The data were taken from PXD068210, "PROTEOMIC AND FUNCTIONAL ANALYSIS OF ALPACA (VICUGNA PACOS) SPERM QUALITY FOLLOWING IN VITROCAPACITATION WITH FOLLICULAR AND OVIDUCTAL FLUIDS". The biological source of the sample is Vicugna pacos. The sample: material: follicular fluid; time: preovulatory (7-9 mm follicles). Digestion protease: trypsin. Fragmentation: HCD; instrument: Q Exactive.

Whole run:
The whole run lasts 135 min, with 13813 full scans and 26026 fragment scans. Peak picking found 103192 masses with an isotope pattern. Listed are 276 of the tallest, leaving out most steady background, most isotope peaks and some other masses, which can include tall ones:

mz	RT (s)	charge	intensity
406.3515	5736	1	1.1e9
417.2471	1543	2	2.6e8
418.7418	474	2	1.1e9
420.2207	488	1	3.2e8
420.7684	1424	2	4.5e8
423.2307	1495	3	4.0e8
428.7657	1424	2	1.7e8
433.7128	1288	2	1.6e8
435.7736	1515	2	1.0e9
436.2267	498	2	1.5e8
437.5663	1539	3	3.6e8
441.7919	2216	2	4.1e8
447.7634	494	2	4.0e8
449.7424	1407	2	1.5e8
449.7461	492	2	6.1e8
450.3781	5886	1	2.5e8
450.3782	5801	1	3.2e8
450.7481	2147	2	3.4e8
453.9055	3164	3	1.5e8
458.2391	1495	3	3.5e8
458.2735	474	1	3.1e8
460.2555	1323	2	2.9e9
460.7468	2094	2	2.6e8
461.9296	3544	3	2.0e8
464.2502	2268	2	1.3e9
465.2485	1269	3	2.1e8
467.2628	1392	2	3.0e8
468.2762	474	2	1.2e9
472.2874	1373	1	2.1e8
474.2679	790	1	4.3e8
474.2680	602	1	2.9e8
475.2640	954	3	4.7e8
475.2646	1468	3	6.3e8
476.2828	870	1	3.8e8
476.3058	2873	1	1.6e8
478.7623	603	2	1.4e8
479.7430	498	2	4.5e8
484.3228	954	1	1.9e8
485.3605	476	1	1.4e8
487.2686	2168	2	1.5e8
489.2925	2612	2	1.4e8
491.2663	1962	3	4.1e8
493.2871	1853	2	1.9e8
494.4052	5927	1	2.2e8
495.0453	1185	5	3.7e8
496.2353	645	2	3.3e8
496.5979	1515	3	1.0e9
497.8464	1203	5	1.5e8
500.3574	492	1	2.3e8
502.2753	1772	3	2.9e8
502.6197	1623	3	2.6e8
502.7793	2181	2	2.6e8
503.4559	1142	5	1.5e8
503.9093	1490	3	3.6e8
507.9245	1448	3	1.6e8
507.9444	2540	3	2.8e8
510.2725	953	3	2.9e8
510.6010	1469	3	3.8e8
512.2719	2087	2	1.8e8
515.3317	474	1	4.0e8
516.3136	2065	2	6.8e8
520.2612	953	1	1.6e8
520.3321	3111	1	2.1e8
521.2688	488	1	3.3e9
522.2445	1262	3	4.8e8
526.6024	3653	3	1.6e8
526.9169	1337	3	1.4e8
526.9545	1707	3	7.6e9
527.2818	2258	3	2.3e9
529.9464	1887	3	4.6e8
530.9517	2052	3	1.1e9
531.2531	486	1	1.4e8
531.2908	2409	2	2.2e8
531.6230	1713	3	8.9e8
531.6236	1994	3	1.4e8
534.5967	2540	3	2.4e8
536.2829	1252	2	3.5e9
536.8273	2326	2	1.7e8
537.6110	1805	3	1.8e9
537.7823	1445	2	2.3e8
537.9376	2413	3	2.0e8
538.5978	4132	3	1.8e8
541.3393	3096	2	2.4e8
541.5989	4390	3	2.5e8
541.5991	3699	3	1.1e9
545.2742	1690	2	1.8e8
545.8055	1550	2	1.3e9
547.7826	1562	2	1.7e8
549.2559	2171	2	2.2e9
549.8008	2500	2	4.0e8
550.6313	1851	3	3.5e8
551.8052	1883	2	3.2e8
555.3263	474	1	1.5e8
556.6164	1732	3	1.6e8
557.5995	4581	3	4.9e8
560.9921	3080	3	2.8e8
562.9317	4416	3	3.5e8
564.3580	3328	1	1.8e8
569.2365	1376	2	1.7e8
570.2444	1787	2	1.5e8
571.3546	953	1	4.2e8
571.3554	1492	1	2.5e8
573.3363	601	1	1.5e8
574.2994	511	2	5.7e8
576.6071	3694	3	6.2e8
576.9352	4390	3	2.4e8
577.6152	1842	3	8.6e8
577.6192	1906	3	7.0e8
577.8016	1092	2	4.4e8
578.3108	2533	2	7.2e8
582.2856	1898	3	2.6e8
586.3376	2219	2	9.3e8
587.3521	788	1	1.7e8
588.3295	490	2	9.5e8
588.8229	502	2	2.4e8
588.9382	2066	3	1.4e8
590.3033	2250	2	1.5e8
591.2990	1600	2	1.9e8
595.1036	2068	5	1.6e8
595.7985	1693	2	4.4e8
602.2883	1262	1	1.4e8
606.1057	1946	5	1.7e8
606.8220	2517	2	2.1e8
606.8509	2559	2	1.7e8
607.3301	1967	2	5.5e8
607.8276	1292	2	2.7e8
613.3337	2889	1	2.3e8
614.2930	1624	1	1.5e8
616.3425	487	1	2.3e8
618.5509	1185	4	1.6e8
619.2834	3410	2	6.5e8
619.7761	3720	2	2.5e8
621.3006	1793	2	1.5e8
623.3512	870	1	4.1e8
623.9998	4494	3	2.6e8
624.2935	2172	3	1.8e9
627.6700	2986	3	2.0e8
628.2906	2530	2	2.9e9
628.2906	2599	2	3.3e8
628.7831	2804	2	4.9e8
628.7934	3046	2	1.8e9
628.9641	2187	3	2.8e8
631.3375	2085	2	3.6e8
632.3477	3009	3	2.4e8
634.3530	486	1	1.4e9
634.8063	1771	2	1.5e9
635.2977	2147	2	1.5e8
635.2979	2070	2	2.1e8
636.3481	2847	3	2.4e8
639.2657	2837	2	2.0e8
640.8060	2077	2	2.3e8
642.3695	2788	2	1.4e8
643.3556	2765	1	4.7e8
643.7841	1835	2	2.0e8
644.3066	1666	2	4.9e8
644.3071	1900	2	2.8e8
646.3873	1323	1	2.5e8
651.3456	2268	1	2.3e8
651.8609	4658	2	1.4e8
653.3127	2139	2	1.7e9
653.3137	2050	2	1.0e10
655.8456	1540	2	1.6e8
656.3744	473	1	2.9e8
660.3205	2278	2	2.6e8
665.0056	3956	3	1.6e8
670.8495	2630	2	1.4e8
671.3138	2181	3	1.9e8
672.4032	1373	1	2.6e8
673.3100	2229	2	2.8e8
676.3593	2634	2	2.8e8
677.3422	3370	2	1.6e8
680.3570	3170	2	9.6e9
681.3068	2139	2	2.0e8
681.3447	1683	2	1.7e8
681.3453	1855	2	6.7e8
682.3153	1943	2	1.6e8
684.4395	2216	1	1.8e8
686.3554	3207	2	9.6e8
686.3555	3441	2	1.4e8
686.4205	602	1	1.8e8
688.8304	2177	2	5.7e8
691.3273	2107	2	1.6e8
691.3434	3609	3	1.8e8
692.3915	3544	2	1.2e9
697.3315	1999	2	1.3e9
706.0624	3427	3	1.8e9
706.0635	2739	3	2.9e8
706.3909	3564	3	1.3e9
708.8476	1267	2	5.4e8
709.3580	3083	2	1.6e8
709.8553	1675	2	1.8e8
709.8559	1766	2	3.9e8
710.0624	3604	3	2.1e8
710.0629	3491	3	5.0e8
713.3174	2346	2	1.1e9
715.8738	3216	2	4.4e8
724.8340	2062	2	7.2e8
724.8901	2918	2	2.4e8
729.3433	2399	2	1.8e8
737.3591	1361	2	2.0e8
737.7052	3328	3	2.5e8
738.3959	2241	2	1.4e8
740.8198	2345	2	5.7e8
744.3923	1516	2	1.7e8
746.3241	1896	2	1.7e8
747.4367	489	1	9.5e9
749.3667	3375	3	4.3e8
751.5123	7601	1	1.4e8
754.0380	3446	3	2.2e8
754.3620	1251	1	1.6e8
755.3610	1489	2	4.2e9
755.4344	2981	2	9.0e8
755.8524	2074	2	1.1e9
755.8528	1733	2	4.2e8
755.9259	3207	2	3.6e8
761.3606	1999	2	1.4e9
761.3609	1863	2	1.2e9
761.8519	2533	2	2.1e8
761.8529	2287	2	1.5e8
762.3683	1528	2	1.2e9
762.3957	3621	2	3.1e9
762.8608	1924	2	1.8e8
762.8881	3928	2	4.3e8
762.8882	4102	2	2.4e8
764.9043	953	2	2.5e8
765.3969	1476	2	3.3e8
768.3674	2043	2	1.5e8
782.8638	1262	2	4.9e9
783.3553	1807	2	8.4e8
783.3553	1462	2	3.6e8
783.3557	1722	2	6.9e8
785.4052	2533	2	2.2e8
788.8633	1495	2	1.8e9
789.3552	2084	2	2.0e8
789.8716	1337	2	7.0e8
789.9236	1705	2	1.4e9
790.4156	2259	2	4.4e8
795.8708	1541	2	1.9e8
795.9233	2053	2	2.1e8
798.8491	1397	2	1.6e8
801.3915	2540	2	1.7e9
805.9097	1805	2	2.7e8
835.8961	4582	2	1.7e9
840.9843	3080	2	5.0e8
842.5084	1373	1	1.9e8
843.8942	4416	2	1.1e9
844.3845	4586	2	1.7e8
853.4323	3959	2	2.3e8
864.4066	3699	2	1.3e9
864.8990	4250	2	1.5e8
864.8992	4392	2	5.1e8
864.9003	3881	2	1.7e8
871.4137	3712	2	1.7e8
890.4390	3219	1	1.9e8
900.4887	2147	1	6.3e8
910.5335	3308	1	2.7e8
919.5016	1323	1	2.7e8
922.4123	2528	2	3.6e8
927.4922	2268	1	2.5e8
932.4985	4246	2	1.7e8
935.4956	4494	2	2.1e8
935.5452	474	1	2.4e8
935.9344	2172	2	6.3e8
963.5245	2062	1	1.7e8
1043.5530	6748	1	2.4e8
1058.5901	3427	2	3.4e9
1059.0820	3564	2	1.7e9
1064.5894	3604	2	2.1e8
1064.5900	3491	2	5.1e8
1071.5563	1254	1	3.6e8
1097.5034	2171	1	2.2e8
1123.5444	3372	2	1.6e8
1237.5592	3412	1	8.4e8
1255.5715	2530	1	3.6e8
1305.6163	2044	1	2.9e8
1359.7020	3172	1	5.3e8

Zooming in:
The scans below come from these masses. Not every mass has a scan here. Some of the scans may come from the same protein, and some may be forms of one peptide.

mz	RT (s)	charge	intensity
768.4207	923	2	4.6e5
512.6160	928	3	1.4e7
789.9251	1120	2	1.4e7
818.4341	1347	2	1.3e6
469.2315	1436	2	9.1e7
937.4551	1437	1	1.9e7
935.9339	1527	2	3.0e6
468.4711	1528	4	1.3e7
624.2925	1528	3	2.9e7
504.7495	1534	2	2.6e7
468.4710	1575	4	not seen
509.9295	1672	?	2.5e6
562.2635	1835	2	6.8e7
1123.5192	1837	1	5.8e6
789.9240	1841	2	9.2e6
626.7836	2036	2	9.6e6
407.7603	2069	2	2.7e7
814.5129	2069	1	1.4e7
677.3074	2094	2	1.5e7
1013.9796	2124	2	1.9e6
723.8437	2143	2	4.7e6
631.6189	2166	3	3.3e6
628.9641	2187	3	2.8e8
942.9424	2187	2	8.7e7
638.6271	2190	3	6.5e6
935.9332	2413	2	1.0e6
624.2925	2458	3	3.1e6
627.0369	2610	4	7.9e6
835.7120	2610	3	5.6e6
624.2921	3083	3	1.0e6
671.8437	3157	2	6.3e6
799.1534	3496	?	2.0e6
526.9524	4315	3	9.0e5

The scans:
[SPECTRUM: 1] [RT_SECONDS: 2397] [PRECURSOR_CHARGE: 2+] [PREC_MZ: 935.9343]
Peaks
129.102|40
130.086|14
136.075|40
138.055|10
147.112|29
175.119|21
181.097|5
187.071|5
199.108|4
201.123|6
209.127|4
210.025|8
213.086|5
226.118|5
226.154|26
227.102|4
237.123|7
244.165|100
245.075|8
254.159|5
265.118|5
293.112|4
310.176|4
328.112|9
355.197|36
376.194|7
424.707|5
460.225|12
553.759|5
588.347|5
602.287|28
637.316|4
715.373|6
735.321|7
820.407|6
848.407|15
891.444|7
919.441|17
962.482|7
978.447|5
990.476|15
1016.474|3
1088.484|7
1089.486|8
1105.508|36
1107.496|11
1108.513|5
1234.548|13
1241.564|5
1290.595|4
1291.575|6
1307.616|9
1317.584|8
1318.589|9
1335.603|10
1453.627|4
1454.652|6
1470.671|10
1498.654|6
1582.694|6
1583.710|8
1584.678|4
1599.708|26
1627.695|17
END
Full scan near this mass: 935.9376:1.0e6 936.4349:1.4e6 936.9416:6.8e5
Labelled peaks: [(147.11, "y1 +K"), (244.17, "y2 +P"), (637.32, "y5 +TYE"), (254.16, "b2 +RP"), (735.32, "b6"), (848.41, "b7 +L"), (919.44, "b8 +A"), (460.23, "b8++"), (990.48, "b9 +A"), (1105.51, "b10 +D"), (1234.55, "b11 +E"), (1335.60, "b12 +T"), (1498.65, "b13 +Y"), (1627.70, "b14 +E"), (129.10, "y1-H2O"), (130.09, "y1-NH3"), (226.15, "y2-H2O"), (355.20, "y3-H2O"), (1599.71, "y14-H2O"), (1088.48, "b10-NH3"), (1317.58, "b12-H2O"), (820.41, "a7"), (891.44, "a8"), (962.48, "a9"), (1470.67, "a13"), (187.07, "int AD"), (199.11, "int EP-CO"), (201.12, "int SL"), (227.10, "int EP"), (237.12, "int TY-CO"), (245.08, "int DE"), (265.12, "int TY"), (293.11, "int YE"), (136.08, "immonium Y"), (1089.49, "b10-NH3 isotope"), (1318.59, "b12-H2O isotope")]
Peptide call: RPC[+57.0215]FSSLAADETYEPK, 0.99

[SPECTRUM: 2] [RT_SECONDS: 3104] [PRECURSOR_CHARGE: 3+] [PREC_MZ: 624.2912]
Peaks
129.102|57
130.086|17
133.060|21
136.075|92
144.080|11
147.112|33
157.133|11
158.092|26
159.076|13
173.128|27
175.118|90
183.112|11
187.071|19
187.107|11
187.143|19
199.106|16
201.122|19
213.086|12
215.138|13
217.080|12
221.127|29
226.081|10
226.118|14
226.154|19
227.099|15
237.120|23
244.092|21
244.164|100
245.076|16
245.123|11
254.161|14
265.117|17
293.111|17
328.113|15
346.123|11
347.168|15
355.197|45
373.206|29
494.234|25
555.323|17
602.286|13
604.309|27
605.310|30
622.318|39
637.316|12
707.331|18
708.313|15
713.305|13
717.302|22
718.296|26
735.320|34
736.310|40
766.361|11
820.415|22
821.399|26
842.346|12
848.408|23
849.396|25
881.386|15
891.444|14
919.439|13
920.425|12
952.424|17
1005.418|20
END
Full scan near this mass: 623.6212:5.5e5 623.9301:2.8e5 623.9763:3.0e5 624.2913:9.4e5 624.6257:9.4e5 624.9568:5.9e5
The same neutral mass as scan 1, at another charge, but 12 min later. Recurring here: that scan's b2, b6, b7, b8, y1, y2 and y5.
Labelled peaks: [(147.11, "y1 +K"), (244.16, "y2 +P"), (373.21, "y3 +E"), (187.11, "y3++"), (637.32, "y5 +TY"), (766.36, "y6 +E"), (881.39, "y7 +D"), (952.42, "y8 +A"), (254.16, "b2 +RP"), (735.32, "b6"), (848.41, "b7 +L"), (919.44, "b8 +A"), (129.10, "y1-H2O"), (130.09, "y1-NH3"), (226.15, "y2-H2O"), (355.20, "y3-H2O"), (718.30, "b6-NH3"), (707.33, "a6"), (820.42, "a7"), (891.44, "a8"), (328.11, "int DET-H2O"), (346.12, "int DET"), (136.08, "immonium Y")]
Peptide call: RPC[+57.0215]FSSLAADETYEPK, 0.99

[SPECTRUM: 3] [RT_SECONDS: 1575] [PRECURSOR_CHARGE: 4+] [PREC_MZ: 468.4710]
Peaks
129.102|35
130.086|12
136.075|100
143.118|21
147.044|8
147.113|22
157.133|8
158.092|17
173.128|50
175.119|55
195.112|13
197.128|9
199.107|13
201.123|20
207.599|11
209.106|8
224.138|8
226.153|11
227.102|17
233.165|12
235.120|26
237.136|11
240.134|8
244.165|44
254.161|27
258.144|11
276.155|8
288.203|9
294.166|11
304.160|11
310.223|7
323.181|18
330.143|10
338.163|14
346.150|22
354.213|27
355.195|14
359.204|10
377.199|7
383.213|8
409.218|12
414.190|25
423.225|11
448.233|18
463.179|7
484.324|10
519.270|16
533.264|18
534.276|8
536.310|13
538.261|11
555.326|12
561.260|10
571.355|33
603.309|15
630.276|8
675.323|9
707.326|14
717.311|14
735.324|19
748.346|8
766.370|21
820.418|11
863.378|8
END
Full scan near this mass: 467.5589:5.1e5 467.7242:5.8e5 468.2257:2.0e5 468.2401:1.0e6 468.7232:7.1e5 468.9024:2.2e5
Same neutral mass as scan 1, in a different charge state, but 14 min earlier. Recurring here: scan 1's b2, b6, y1 and y2.
Labelled peaks: [(147.11, "y1 +K"), (244.17, "y2 +P"), (254.16, "b2 +RP"), (414.19, "b3 +C[+57.0215]"), (207.60, "b3++"), (561.26, "b4 +F"), (735.32, "b6 +SS"), (129.10, "y1-H2O"), (130.09, "y1-NH3"), (226.15, "y2-H2O"), (355.20, "y3-H2O"), (748.35, "y6-H2O"), (863.38, "y7-H2O"), (237.14, "b2-NH3"), (630.28, "b5-H2O"), (717.31, "b6-H2O"), (533.26, "a4"), (707.33, "a6"), (136.08, "immonium Y")]
Peptide call: RPC[+57.0215]FSSLAADETYEPK, 0.90

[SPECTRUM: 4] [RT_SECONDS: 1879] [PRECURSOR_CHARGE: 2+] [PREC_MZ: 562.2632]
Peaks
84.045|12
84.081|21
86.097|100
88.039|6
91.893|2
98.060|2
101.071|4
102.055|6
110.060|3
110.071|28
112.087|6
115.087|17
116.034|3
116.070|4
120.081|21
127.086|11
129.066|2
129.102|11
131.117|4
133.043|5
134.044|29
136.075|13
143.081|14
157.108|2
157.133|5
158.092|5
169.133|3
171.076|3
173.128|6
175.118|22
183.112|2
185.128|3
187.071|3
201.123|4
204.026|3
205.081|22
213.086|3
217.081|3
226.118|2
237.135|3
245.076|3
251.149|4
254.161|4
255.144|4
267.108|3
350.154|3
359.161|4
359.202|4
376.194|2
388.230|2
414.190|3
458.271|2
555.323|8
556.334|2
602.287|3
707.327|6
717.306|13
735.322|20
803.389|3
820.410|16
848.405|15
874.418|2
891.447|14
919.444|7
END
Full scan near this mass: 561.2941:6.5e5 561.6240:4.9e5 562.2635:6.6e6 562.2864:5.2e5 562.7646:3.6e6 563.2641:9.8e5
Compared with scan 2, the neutral mass is about 747.34 Da lighter. The peaks in common include scan 2's b2, b6, b7 and b8. Moved by the same mass: that scan's y7 to 134.04 (y1 here), y8 to 205.08 (y2 here).
Labelled peaks: [(134.04, "y1 +D"), (205.08, "y2 +A"), (254.16, "b2 +RP"), (414.19, "b3 +C[+57.0215]"), (735.32, "b6 +FSS"), (848.41, "b7 +L"), (919.44, "b8 +A"), (116.03, "y1-H2O"), (187.07, "y2-H2O"), (237.14, "b2-NH3"), (717.31, "b6-H2O"), (359.16, "b6-H2O++"), (707.33, "a6"), (820.41, "a7"), (891.45, "a8"), (115.09, "int AA-CO"), (143.08, "int AA"), (157.13, "int LA-CO"), (173.13, "int SL-CO"), (183.11, "int SL-H2O"), (185.13, "int LA"), (201.12, "int SL"), (86.10, "immonium L/I"), (88.04, "immonium D"), (112.09, "immonium R-NH3"), (120.08, "immonium F"), (133.04, "immonium C(cam)")]
Peptide call: RPC[+57.0215]FSSLAAD, 0.99

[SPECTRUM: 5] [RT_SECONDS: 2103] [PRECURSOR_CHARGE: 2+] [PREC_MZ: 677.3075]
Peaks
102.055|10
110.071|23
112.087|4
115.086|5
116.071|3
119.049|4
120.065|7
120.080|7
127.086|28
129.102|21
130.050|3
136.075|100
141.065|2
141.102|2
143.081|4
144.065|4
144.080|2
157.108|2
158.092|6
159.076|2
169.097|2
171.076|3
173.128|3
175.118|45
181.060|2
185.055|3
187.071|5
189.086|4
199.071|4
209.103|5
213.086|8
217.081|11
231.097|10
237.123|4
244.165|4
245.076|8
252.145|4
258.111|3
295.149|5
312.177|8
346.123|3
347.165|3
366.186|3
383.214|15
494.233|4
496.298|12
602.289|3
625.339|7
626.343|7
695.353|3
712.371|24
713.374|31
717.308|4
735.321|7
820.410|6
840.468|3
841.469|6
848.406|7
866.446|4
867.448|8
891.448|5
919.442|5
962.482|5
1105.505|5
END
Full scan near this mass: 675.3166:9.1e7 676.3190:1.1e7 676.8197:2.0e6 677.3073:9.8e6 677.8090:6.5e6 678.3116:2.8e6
Labelled peaks: none
Peptide call: no peptide assigned

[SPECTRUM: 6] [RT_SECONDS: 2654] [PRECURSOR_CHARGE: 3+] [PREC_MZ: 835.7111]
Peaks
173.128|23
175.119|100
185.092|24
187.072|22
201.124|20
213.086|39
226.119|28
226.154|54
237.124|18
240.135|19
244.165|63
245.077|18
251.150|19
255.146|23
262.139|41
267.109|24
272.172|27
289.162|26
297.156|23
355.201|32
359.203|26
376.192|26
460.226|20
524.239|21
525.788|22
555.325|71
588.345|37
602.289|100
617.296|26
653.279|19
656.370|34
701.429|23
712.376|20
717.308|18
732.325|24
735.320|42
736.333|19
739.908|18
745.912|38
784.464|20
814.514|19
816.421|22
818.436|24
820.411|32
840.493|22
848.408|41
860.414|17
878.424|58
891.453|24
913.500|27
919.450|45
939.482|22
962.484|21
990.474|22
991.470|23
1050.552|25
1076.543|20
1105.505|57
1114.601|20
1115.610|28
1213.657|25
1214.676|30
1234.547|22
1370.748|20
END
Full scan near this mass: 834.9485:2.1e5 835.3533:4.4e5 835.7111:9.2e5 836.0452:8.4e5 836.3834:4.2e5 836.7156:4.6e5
Against scan 1, the neutral mass is about 634.26 Da heavier. Shared peaks include that scan's b6, b7, b8, b8++, b9, b10 and b11. Shifted by that mass: that scan's y2 to 878.42 (y7 here).
Labelled peaks: [(262.14, "y2 +DK"), (524.24, "y4 +FD"), (653.28, "y5 +E"), (878.42, "y7 +PK"), (735.32, "b6"), (848.41, "b7 +L"), (919.45, "b8 +A"), (460.23, "b8++"), (990.47, "b9 +A"), (1105.51, "b10 +D"), (1234.55, "b11 +E"), (991.47, "b17++"), (860.41, "y7-H2O"), (717.31, "b6-H2O"), (820.41, "a7"), (891.45, "a8"), (962.48, "a9"), (617.30, "int PKEFD")]
Peptide call: RPC[+57.0215]FSSLAADETYEPKEFDDK, 0.99

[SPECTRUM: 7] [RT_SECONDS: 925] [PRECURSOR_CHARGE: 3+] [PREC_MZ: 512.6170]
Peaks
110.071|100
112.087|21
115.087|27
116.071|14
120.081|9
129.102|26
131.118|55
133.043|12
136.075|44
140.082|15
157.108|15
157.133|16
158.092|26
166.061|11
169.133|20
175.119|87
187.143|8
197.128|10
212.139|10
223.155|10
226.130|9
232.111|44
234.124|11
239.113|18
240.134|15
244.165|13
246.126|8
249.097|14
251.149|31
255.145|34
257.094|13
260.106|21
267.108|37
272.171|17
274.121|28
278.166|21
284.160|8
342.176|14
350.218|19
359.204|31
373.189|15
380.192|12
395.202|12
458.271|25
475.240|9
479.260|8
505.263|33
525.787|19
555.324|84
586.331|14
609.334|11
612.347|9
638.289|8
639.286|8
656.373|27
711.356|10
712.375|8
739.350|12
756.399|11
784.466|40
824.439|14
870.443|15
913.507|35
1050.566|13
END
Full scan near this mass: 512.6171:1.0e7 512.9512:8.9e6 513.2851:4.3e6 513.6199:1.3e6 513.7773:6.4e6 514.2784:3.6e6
Labelled peaks: [(175.12, "y1 +R"), (272.17, "y2 +P"), (359.20, "y3 +S"), (458.27, "y4 +V"), (555.32, "y5 +P"), (278.17, "y5++"), (656.37, "y6 +T"), (784.47, "y7 +K"), (913.51, "y8 +E"), (1050.57, "y9 +H"), (525.79, "y9++"), (274.12, "b2 +LC[+57.0215]"), (373.19, "b3 +V"), (157.11, "y1-H2O"), (158.09, "y1-NH3"), (255.15, "y2-NH3"), (342.18, "y3-NH3"), (246.13, "a2"), (169.13, "int PV-CO"), (197.13, "int PV"), (223.16, "int LH-CO"), (232.11, "int C[+57.0215]V-CO"), (239.11, "int HE-CO"), (249.10, "int HE-H2O"), (251.15, "int LH"), (260.11, "int C[+57.0215]V"), (267.11, "int HE"), (284.16, "int PVS"), (350.22, "int VLH"), (380.19, "int LHE"), (395.20, "int HEK"), (479.26, "int VLHE"), (110.07, "immonium H"), (112.09, "immonium R-NH3"), (133.04, "immonium C(cam)")]
Peptide call: LC[+57.0215]VLHEKTPVSPR, 0.99

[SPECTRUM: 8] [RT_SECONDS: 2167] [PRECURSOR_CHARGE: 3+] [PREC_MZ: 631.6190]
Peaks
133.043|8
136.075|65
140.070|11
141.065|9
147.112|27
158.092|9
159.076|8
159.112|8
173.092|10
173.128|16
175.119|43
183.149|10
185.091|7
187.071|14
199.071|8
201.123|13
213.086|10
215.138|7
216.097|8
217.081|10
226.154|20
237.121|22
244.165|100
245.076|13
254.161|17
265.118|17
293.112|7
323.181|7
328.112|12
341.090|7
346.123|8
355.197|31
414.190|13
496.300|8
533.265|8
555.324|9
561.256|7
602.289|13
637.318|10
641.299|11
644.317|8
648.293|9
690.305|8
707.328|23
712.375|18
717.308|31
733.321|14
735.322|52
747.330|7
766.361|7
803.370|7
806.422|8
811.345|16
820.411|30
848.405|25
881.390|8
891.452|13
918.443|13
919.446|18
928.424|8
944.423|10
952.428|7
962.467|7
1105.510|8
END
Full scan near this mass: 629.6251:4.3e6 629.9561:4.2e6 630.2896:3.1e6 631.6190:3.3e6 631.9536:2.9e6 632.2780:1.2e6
Relative to scan 3, this peptide measures about 21.98 Da heavier. Recurring here: scan 3's b2, b3, b4, b6, y1 and y2.
Labelled peaks: [(147.11, "y1 +K"), (244.17, "y2 +P"), (637.32, "y5 +TYE"), (254.16, "b2 +RP"), (414.19, "b3 +C[+57.0215]"), (561.26, "b4 +F"), (648.29, "b5 +S"), (735.32, "b6 +S"), (848.41, "b7 +L"), (919.45, "b8 +A"), (1105.51, "b10 +AD"), (226.15, "y2-H2O"), (355.20, "y3-H2O"), (811.35, "y14-H2O++"), (717.31, "b6-H2O"), (533.27, "a4"), (707.33, "a6"), (820.41, "a7"), (891.45, "a8"), (159.08, "int AD-CO"), (173.13, "int SL-CO"), (187.07, "int AD"), (201.12, "int SL"), (237.12, "int TY-CO"), (265.12, "int TY"), (293.11, "int YE"), (133.04, "immonium C(cam)"), (136.08, "immonium Y")]
Peptide call: RPC[+57.0215]FSSLAADETYEPK with a sodium ion in place of a proton (+21.982 Da); the site is not settled, 0.90

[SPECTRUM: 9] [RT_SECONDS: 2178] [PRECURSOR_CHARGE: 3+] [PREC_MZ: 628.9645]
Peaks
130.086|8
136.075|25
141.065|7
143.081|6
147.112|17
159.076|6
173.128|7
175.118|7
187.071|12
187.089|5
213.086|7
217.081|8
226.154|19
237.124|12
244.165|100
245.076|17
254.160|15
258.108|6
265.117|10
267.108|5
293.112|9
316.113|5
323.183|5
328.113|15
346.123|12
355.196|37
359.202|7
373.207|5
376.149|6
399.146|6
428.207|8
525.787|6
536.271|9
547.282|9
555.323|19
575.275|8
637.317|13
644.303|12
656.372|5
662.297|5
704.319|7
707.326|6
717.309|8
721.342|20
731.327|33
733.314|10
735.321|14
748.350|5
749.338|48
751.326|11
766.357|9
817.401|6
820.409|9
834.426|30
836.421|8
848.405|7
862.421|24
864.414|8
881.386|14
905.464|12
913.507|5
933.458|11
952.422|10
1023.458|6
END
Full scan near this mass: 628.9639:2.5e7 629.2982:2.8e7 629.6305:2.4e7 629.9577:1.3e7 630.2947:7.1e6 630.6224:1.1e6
Against scan 3, this peptide measures about 14.02 Da heavier. The peaks in common include scan 3's b2, y1 and y2. Shifted by that mass: scan 3's b3 to 428.21, b4 to 575.28, b6 to 749.34.
Labelled peaks: [(147.11, "y1 +K"), (244.17, "y2 +P"), (373.21, "y3 +E"), (536.27, "y4 +Y"), (637.32, "y5 +T"), (766.36, "y6 +E"), (881.39, "y7 +D"), (952.42, "y8 +A"), (1023.46, "y9 +A"), (254.16, "b2 +RP"), (428.21, "b3 +C[+71.0371]"), (575.28, "b4 +F"), (749.34, "b6 +SS"), (862.42, "b7 +L"), (933.46, "b8 +A"), (130.09, "y1-NH3"), (226.15, "y2-H2O"), (355.20, "y3-H2O"), (748.35, "y6-H2O"), (731.33, "b6-H2O"), (547.28, "a4"), (721.34, "a6"), (834.43, "a7"), (905.46, "a8"), (143.08, "int AA"), (159.08, "int AD-CO"), (187.07, "int AD"), (217.08, "int DE-CO"), (237.12, "int TY-CO"), (245.08, "int DE"), (258.11, "int AAD"), (265.12, "int TY"), (293.11, "int YE"), (316.11, "int ADE"), (328.11, "int DET-H2O"), (346.12, "int DET"), (136.08, "immonium Y")]
Peptide call: RPC[+71.0371]FSSLAADETYEPK, 0.90

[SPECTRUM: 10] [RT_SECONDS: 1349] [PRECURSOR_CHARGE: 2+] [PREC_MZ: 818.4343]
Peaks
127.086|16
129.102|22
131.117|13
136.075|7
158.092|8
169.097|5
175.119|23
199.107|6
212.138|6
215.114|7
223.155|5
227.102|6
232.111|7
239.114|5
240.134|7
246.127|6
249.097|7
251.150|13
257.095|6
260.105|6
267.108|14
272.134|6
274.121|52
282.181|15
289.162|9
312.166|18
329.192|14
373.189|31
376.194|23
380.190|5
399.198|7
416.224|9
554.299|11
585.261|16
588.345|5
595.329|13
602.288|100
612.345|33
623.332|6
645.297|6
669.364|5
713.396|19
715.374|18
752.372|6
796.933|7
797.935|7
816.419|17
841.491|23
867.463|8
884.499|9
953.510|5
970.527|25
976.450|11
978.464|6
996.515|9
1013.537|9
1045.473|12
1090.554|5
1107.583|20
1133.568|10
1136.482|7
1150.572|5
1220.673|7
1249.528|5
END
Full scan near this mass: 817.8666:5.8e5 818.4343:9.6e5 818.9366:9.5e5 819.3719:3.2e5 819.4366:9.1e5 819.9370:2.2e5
Compared with scan 7, this peptide measures about 100.02 Da heavier. Recurring here: that scan's b2, b3 and y1. Shifted by that mass: scan 7's y9 to 1150.57.
Labelled peaks: [(175.12, "y1 +R"), (1150.57, "y9"), (274.12, "b2 +LC[+57.0215]"), (373.19, "b3 +V"), (623.33, "b5 +LH"), (752.37, "b6 +E"), (158.09, "y1-NH3"), (867.46, "y7-NH3"), (1133.57, "y9-NH3"), (246.13, "a2"), (380.19, "int LHE")]
Peptide call: LC[+57.0215]VLHEK[+100.0160]TPVSPR, 0.85; or other, 0.15

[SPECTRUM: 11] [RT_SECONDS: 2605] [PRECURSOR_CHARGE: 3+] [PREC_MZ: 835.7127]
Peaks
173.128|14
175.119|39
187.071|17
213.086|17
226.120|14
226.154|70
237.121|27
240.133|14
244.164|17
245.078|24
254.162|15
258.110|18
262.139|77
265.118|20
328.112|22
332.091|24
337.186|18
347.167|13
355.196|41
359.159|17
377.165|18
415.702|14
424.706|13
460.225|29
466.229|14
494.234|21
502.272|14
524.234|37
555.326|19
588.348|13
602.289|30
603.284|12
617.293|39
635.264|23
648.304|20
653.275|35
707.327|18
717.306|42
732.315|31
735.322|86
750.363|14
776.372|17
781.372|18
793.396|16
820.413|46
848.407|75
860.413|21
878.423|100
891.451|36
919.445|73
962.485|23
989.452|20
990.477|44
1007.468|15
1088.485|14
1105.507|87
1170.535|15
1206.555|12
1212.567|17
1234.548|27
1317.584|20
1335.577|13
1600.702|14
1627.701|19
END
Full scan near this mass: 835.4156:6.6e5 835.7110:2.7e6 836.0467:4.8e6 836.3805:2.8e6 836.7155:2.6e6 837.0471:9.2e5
The same precursor as scan 6. The peaks in common include scan 6's b8++, b9, b10, b11, y2, y4, y5 and y7.
Labelled peaks: [(262.14, "y2 +DK"), (377.17, "y3 +D"), (524.23, "y4 +F"), (653.28, "y5 +E"), (781.37, "y6 +K"), (878.42, "y7 +P"), (1007.47, "y8 +E"), (1170.54, "y9 +Y"), (254.16, "b2 +RP"), (735.32, "b6"), (848.41, "b7 +L"), (424.71, "b7++"), (919.45, "b8 +A"), (460.23, "b8++"), (990.48, "b9 +A"), (1105.51, "b10 +D"), (1234.55, "b11 +E"), (1627.70, "b14 +TYE"), (359.16, "y3-H2O"), (635.26, "y5-H2O"), (860.41, "y7-H2O"), (989.45, "y8-H2O"), (717.31, "b6-H2O"), (415.70, "b7-H2O++"), (1088.49, "b10-NH3"), (1317.58, "b12-H2O"), (707.33, "a6"), (820.41, "a7"), (891.45, "a8"), (962.49, "a9"), (1206.56, "a11"), (187.07, "int AD"), (226.15, "int PK"), (237.12, "int TY-CO"), (245.08, "int DE"), (258.11, "int AAD"), (265.12, "int TY"), (337.19, "int EPK-H2O"), (355.20, "int EPK"), (617.29, "int PKEFD"), (732.32, "int PKEFDD")]
Peptide call: RPC[+57.0215]FSSLAADETYEPKEFDDK, 0.99

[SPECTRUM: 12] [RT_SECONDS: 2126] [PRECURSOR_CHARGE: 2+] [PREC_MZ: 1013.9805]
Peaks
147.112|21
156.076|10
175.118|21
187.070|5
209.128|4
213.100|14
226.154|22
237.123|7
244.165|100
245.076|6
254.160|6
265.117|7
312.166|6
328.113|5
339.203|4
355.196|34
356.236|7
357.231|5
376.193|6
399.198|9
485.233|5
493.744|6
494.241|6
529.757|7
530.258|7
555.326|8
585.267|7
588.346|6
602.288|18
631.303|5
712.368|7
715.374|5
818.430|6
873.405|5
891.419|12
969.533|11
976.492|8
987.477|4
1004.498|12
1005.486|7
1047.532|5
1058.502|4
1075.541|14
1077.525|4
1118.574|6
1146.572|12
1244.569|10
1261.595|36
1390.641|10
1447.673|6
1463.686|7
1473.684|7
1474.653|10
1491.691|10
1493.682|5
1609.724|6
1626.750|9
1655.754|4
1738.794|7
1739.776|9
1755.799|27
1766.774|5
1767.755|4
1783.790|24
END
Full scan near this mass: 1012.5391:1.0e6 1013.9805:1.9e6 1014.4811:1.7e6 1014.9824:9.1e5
Compared with scan 3, this peptide measures about 156.09 Da heavier. Recurring here: that scan's y1 and y2. Moved by the same mass: scan 3's b6 to 891.42 (b7 here).
Labelled peaks: [(147.11, "y1 +K"), (244.17, "y2 +P"), (891.42, "b7"), (1004.50, "b8 +L"), (1075.54, "b9 +A"), (1146.57, "b10 +A"), (1261.60, "b11 +D"), (631.30, "b11++"), (1390.64, "b12 +E"), (1491.69, "b13 +T"), (1783.79, "b15 +YE"), (226.15, "y2-H2O"), (355.20, "y3-H2O"), (873.41, "b7-H2O"), (987.48, "b8-NH3"), (493.74, "b8-H2O++"), (494.24, "b8-NH3++"), (1058.50, "b9-NH3"), (529.76, "b9-NH3++"), (1244.57, "b11-NH3"), (1473.68, "b13-H2O"), (1474.65, "b13-NH3"), (1766.77, "b15-NH3"), (1118.57, "a10"), (1463.69, "a13"), (1755.80, "a15"), (187.07, "int AD"), (237.12, "int TY-CO"), (245.08, "int DE"), (254.16, "int RP"), (265.12, "int TY"), (530.26, "b9-NH3++ isotope")]
Peptide call: RRPC[+57.0215]FSSLAADETYEPK, 0.99

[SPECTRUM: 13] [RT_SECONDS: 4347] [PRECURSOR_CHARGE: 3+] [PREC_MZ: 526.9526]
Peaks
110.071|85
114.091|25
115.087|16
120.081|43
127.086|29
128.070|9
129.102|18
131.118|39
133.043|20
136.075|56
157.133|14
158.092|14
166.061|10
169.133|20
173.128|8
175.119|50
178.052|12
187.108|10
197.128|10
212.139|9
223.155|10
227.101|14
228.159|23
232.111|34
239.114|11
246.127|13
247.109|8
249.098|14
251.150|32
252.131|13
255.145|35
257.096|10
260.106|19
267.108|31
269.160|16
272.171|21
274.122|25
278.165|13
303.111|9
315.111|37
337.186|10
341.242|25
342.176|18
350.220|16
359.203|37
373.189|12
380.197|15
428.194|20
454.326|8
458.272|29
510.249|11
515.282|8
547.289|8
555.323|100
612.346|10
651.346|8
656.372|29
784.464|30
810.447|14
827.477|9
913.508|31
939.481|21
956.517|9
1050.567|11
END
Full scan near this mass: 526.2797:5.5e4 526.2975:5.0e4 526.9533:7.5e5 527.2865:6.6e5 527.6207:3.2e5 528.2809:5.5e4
Compared with scan 7, the neutral mass is about 43.01 Da heavier. Shared peaks include that scan's b3, y1, y2, y3, y4, y5, y5++ and y6. Shifted by that mass, divided by the ion's charge: scan 7's y7 to 827.48, y8 to 956.52, y9++ to 547.29.
Labelled peaks: [(175.12, "y1 +R"), (272.17, "y2 +P"), (359.20, "y3 +S"), (458.27, "y4 +V"), (555.32, "y5 +P"), (278.17, "y5++"), (656.37, "y6 +T"), (827.48, "y7 +K[+43.0058]"), (956.52, "y8 +E"), (547.29, "y9++ +H"), (274.12, "b2 +LC[+57.0215]"), (373.19, "b3 +V"), (158.09, "y1-NH3"), (255.15, "y2-NH3"), (342.18, "y3-NH3"), (269.16, "y5-H2O++"), (810.45, "y7-NH3"), (939.48, "y8-NH3"), (246.13, "a2"), (169.13, "int PV-CO"), (187.11, "int VS"), (197.13, "int PV"), (223.16, "int LH-CO"), (232.11, "int C[+57.0215]V-CO"), (239.11, "int HE-CO"), (249.10, "int HE-H2O"), (251.15, "int LH"), (260.11, "int C[+57.0215]V"), (267.11, "int HE"), (350.22, "int VLH"), (510.25, "int C[+57.0215]VLH"), (110.07, "immonium H"), (133.04, "immonium C(cam)")]
Peptide call: LC[+57.0215]VLHEK[+43.0058]TPVSPR, 0.90

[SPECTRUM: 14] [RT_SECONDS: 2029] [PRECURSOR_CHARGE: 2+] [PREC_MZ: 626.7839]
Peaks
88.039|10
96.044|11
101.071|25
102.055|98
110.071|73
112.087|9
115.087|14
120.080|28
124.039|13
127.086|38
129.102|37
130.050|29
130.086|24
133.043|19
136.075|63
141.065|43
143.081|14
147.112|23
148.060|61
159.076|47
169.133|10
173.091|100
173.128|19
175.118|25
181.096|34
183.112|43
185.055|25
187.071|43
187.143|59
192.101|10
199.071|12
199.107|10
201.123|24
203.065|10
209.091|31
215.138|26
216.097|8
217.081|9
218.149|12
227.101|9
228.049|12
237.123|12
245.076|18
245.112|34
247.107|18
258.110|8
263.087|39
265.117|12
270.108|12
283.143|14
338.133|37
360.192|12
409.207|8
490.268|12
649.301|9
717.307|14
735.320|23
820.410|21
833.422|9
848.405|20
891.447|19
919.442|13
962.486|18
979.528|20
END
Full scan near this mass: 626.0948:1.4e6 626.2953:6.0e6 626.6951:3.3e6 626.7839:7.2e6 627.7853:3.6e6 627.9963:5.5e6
Compared with scan 4, this peptide measures about 129.04 Da heavier. The peaks in common include that scan's b6, b7 and b8. Moved by the same mass: scan 4's y1 to 263.09 (y2 here).
Labelled peaks: [(148.06, "y1 +E"), (263.09, "y2 +D"), (735.32, "b6"), (848.41, "b7 +L"), (919.44, "b8 +A"), (130.05, "y1-H2O"), (245.08, "y2-H2O"), (717.31, "b6-H2O"), (820.41, "a7"), (891.45, "a8"), (88.04, "immonium D"), (102.06, "immonium E"), (112.09, "immonium R-NH3"), (120.08, "immonium F"), (133.04, "immonium C(cam)")]
Peptide call: RPC[+57.0215]FSSLAADE, 0.99

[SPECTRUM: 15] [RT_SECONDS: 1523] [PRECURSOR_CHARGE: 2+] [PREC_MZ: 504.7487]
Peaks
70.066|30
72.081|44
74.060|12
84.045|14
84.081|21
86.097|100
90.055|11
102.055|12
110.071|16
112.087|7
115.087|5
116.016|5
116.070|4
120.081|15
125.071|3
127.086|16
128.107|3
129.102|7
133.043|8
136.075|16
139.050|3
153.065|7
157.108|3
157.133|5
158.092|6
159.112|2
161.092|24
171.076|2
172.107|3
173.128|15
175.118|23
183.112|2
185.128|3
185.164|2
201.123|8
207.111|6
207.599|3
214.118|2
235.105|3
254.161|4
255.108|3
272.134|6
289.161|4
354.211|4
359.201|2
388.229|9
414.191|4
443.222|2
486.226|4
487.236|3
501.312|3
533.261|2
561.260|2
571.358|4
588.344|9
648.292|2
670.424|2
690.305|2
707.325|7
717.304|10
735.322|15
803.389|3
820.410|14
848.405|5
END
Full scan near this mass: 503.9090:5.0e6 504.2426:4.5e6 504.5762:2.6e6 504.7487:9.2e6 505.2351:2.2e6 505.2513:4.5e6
Against scan 4, the neutral mass is about 115.03 Da lighter. The peaks in common include that scan's b2, b3, b6 and b7. Moved by the same mass: scan 4's y2 to 90.06 (y1 here).
Labelled peaks: [(90.06, "y1 +A"), (161.09, "y2 +A"), (254.16, "b2 +RP"), (414.19, "b3 +C[+57.0215]"), (561.26, "b4 +F"), (648.29, "b5 +S"), (735.32, "b6 +S"), (848.41, "b7 +L"), (533.26, "a4"), (707.33, "a6"), (820.41, "a7"), (70.07, "immonium P"), (86.10, "immonium L/I"), (112.09, "immonium R-NH3"), (120.08, "immonium F"), (133.04, "immonium C(cam)")]
Peptide call: RPC[+57.0215]FSSLAA, 0.95

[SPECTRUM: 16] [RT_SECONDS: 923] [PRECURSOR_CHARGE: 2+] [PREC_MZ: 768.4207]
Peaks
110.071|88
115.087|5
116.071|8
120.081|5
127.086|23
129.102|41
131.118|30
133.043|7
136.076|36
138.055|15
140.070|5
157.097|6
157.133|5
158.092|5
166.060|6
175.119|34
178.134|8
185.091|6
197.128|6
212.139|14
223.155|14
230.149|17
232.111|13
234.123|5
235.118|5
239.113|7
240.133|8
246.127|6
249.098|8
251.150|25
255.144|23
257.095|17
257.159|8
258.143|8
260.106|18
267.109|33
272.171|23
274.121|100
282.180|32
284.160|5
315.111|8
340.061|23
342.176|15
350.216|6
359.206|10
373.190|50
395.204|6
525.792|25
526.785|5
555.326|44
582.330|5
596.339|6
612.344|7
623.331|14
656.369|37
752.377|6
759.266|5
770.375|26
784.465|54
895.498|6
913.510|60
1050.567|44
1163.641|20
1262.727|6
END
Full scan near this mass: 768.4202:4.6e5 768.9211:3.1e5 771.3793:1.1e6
Same neutral mass as scan 7, at another charge and at about the same time. Shared peaks include scan 7's y2, y3, y5, y6, y7, y8, y9 and y9++.
Labelled peaks: [(175.12, "y1 +R"), (272.17, "y2 +P"), (359.21, "y3 +S"), (555.33, "y5 +PV"), (656.37, "y6 +T"), (784.47, "y7 +K"), (913.51, "y8 +E"), (1050.57, "y9 +H"), (525.79, "y9++"), (1163.64, "y10 +L"), (582.33, "y10++"), (1262.73, "y11 +V"), (274.12, "b2 +LC[+57.0215]"), (373.19, "b3 +V"), (623.33, "b5 +LH"), (752.38, "b6 +E"), (158.09, "y1-NH3"), (255.14, "y2-NH3"), (342.18, "y3-NH3"), (895.50, "y8-H2O"), (246.13, "a2"), (157.10, "int SP-CO"), (185.09, "int SP"), (197.13, "int PV"), (212.14, "int KT-H2O"), (223.16, "int LH-CO"), (230.15, "int KT"), (232.11, "int C[+57.0215]V-CO"), (239.11, "int HE-CO"), (240.13, "int EK-H2O"), (249.10, "int HE-H2O"), (251.15, "int LH"), (258.14, "int EK"), (260.11, "int C[+57.0215]V"), (267.11, "int HE"), (284.16, "int PVS"), (350.22, "int VLH"), (395.20, "int HEK"), (110.07, "immonium H"), (133.04, "immonium C(cam)")]
Peptide call: LC[+57.0215]VLHEKTPVSPR, 0.99

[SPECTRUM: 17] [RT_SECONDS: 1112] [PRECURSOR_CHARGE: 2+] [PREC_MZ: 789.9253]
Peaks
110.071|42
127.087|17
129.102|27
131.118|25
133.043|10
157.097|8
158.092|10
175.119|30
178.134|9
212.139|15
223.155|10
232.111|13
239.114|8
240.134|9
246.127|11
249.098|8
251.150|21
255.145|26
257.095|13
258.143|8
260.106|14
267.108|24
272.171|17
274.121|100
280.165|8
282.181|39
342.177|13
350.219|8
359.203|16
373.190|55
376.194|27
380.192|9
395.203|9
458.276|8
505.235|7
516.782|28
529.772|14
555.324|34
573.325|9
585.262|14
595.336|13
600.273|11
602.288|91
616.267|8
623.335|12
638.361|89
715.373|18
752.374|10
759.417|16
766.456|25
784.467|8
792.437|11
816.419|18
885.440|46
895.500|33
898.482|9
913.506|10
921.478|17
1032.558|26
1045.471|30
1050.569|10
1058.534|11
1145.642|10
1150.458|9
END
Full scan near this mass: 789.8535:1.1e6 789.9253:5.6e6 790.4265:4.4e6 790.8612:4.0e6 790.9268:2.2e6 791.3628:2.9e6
Labelled peaks: none
Peptide call: unidentified

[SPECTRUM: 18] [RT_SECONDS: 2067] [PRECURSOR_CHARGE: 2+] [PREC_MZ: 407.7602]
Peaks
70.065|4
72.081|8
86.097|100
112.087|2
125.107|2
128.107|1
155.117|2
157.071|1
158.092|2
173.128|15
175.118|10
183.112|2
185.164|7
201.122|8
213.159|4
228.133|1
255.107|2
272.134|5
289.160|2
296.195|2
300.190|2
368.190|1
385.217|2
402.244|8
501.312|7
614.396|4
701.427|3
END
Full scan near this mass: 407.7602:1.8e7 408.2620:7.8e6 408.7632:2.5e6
Labelled peaks: [(175.12, "y1 +R"), (289.16, "y2 +N"), (402.24, "y3 +L"), (501.31, "y4 +V"), (614.40, "y5 +L"), (701.43, "y6 +S"), (201.12, "b2 +LS"), (158.09, "y1-NH3"), (272.13, "y2-NH3"), (385.22, "y3-NH3"), (183.11, "b2-H2O"), (296.20, "b3-H2O"), (173.13, "a2"), (185.16, "int LV-CO"), (213.16, "int LV"), (228.13, "int LN"), (300.19, "int SLV"), (72.08, "immonium V"), (86.10, "immonium L/I"), (112.09, "immonium R-NH3")]
Peptide call: LSLVLNR, 0.99

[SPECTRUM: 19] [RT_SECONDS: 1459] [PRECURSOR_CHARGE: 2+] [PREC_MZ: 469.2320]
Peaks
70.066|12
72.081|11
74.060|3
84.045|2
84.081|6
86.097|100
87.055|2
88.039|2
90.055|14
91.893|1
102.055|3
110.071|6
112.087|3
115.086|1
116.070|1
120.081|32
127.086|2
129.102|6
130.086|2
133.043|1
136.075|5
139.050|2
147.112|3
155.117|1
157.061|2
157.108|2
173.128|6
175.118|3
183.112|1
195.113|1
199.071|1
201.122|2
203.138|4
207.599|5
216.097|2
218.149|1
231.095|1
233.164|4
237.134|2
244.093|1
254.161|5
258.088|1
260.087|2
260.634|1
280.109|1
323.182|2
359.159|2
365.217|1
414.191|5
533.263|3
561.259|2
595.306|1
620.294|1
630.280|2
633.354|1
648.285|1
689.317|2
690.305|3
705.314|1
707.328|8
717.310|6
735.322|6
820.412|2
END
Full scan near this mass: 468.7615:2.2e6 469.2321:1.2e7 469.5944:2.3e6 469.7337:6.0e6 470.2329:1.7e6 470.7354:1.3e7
Compared with scan 15, the neutral mass is about 71.03 Da lighter. Shared peaks include scan 15's b2, b3, b4, b5, b6 and y1.
Labelled peaks: [(90.06, "y1 +A"), (203.14, "y2 +L"), (254.16, "b2 +RP"), (414.19, "b3 +C[+57.0215]"), (561.26, "b4 +F"), (648.29, "b5 +S"), (735.32, "b6 +S"), (237.13, "b2-NH3"), (630.28, "b5-H2O"), (717.31, "b6-H2O"), (359.16, "b6-H2O++"), (533.26, "a4"), (620.29, "a5"), (707.33, "a6"), (173.13, "int SL-CO"), (183.11, "int SL-H2O"), (201.12, "int SL"), (258.09, "int PC[+57.0215]"), (70.07, "immonium P"), (86.10, "immonium L/I"), (112.09, "immonium R-NH3"), (120.08, "immonium F"), (133.04, "immonium C(cam)")]
Peptide call: RPC[+57.0215]FSSLA, 0.99

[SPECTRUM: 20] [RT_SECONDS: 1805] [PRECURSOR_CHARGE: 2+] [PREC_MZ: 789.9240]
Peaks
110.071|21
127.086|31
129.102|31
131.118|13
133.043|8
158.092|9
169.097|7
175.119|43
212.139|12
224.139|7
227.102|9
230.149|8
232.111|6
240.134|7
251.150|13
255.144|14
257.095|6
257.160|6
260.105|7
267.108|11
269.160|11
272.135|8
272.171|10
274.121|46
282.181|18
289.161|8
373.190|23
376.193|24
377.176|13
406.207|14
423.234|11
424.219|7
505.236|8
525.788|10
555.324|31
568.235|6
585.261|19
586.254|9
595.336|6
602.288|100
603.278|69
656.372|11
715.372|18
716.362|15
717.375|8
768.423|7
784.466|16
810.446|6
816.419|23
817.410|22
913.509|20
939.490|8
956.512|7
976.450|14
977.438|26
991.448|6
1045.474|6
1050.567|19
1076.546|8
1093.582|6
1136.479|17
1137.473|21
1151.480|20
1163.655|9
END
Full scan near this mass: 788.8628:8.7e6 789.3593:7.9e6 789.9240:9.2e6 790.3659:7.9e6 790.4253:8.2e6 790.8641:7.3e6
Labelled peaks: none
Peptide call: unknown

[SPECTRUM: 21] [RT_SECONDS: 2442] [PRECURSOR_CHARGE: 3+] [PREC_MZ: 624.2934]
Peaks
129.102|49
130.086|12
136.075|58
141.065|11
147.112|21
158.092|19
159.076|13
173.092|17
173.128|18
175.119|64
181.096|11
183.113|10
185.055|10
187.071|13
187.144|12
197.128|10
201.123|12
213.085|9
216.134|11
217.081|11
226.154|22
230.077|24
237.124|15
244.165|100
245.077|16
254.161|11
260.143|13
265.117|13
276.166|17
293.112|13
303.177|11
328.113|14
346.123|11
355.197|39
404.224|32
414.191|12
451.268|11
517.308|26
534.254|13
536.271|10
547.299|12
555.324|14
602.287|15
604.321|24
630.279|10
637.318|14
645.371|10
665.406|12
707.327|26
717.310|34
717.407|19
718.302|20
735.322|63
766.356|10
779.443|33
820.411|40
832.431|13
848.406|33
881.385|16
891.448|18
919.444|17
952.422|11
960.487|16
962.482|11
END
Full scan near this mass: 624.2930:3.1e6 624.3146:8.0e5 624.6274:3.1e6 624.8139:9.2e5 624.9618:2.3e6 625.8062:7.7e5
Same neutral mass as scan 3, at another charge, but 14 min later. Recurring here: scan 3's b2, b3, b6, y1 and y2.
Labelled peaks: [(147.11, "y1 +K"), (244.17, "y2 +P"), (536.27, "y4 +YE"), (637.32, "y5 +T"), (766.36, "y6 +E"), (881.39, "y7 +D"), (952.42, "y8 +A"), (254.16, "b2 +RP"), (414.19, "b3 +C[+57.0215]"), (735.32, "b6 +FSS"), (848.41, "b7 +L"), (919.44, "b8 +A"), (129.10, "y1-H2O"), (130.09, "y1-NH3"), (226.15, "y2-H2O"), (355.20, "y3-H2O"), (630.28, "b5-H2O"), (717.31, "b6-H2O"), (718.30, "b6-NH3"), (707.33, "a6"), (820.41, "a7"), (891.45, "a8"), (328.11, "int DET-H2O"), (346.12, "int DET"), (136.08, "immonium Y")]
Peptide call: RPC[+57.0215]FSSLAADETYEPK, 0.99

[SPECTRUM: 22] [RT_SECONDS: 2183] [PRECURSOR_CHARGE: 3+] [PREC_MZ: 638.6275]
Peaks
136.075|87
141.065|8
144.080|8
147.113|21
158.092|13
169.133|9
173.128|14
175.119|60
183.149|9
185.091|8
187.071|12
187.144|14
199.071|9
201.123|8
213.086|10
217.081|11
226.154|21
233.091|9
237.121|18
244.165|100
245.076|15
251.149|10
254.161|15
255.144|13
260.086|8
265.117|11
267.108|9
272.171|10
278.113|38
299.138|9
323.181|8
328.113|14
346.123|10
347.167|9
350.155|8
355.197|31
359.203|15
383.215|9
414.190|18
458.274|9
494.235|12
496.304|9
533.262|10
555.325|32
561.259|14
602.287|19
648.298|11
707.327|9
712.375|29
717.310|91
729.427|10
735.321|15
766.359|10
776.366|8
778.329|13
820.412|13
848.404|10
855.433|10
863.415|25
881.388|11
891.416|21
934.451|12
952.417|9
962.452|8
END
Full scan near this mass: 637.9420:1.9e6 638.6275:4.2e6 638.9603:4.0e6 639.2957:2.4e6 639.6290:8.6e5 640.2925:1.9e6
Labelled peaks: none
Peptide call: none found

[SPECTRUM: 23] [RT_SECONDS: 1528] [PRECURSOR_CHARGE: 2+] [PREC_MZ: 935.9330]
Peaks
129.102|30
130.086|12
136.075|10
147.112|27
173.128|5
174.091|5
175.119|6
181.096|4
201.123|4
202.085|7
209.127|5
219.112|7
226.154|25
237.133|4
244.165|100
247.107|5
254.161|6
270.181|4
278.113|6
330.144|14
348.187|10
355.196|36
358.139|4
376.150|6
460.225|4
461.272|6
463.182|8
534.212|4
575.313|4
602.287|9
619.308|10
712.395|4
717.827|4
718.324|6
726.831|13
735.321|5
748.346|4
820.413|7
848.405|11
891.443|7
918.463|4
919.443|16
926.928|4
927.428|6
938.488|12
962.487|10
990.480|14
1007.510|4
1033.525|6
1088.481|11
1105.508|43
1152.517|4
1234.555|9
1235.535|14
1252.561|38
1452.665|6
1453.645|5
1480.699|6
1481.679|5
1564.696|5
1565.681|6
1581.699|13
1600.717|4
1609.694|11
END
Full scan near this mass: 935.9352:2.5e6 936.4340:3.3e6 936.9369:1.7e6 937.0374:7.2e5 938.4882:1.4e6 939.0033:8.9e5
Same neutral mass as scan 2, in a different charge state, but 26 min earlier. Recurring here: scan 2's b2, b6, b7, b8, y1 and y2.
Labelled peaks: [(147.11, "y1 +K"), (244.17, "y2 +P"), (254.16, "b2 +RP"), (735.32, "b6"), (848.41, "b7 +L"), (919.44, "b8 +A"), (460.23, "b8++"), (990.48, "b9 +A"), (1105.51, "b10 +D"), (1234.56, "b11 +E"), (129.10, "y1-H2O"), (130.09, "y1-NH3"), (226.15, "y2-H2O"), (355.20, "y3-H2O"), (619.31, "y5-H2O"), (748.35, "y6-H2O"), (237.13, "b2-NH3"), (1088.48, "b10-NH3"), (1609.69, "b14-H2O"), (820.41, "a7"), (891.44, "a8"), (962.49, "a9"), (926.93, "p-H2O++"), (927.43, "p-NH3++"), (173.13, "int SL-CO"), (201.12, "int SL"), (136.08, "immonium Y")]
Peptide call: RPC[+57.0215]FSSLAADETYEPK, 0.99

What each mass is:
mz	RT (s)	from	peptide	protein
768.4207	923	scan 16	LC[+57.0215]VLHEKTPVSPR	ALB
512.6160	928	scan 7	LC[+57.0215]VLHEKTPVSPR	ALB
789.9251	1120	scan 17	unlabelled	-
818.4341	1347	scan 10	LC[+57.0215]VLHEK[+100.0160]TPVSPR	ALB
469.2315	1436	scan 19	RPC[+57.0215]FSSLA	ALB
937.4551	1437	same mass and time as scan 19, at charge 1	RPC[+57.0215]FSSLA	ALB
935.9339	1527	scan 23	RPC[+57.0215]FSSLAADETYEPK	ALB
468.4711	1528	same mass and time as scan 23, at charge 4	RPC[+57.0215]FSSLAADETYEPK	ALB
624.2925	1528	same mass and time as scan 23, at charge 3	RPC[+57.0215]FSSLAADETYEPK	ALB
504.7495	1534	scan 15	RPC[+57.0215]FSSLAA	ALB
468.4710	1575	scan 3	RPC[+57.0215]FSSLAADETYEPK	ALB
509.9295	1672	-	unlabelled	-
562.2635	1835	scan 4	RPC[+57.0215]FSSLAAD	ALB
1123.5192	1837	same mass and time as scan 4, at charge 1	RPC[+57.0215]FSSLAAD	ALB
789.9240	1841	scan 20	unlabelled	-
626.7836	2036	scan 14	RPC[+57.0215]FSSLAADE	ALB
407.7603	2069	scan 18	LSLVLNR	ALB
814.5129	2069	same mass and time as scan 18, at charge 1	LSLVLNR	ALB
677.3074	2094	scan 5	unlabelled	-
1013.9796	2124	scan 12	RRPC[+57.0215]FSSLAADETYEPK	ALB
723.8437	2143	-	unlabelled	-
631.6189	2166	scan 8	RPC[+57.0215]FSSLAADETYEPK with a sodium ion in place of a proton (+21.982 Da) (unlocalised)	ALB
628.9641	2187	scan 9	RPC[+71.0371]FSSLAADETYEPK	ALB
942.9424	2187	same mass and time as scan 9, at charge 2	RPC[+71.0371]FSSLAADETYEPK	ALB
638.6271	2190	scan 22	unlabelled	-
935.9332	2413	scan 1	RPC[+57.0215]FSSLAADETYEPK	ALB
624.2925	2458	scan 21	RPC[+57.0215]FSSLAADETYEPK	ALB
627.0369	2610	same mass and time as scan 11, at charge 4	RPC[+57.0215]FSSLAADETYEPKEFDDK	ALB
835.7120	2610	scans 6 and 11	RPC[+57.0215]FSSLAADETYEPKEFDDK	ALB
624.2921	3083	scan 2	RPC[+57.0215]FSSLAADETYEPK	ALB
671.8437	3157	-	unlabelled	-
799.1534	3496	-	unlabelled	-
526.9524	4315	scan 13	LC[+57.0215]VLHEK[+43.0058]TPVSPR	ALB

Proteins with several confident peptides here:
- Scans 1, 2, 3, 4, 6, 7, 8, 9, 10, 11, 12, 13, 14, 15, 16, 18, 19, 21 and 23: 9 peptides of Albumin (ALB, A0A6I9IHM8). These scans cover residues 476-495 and 507-528 of its 607 residues.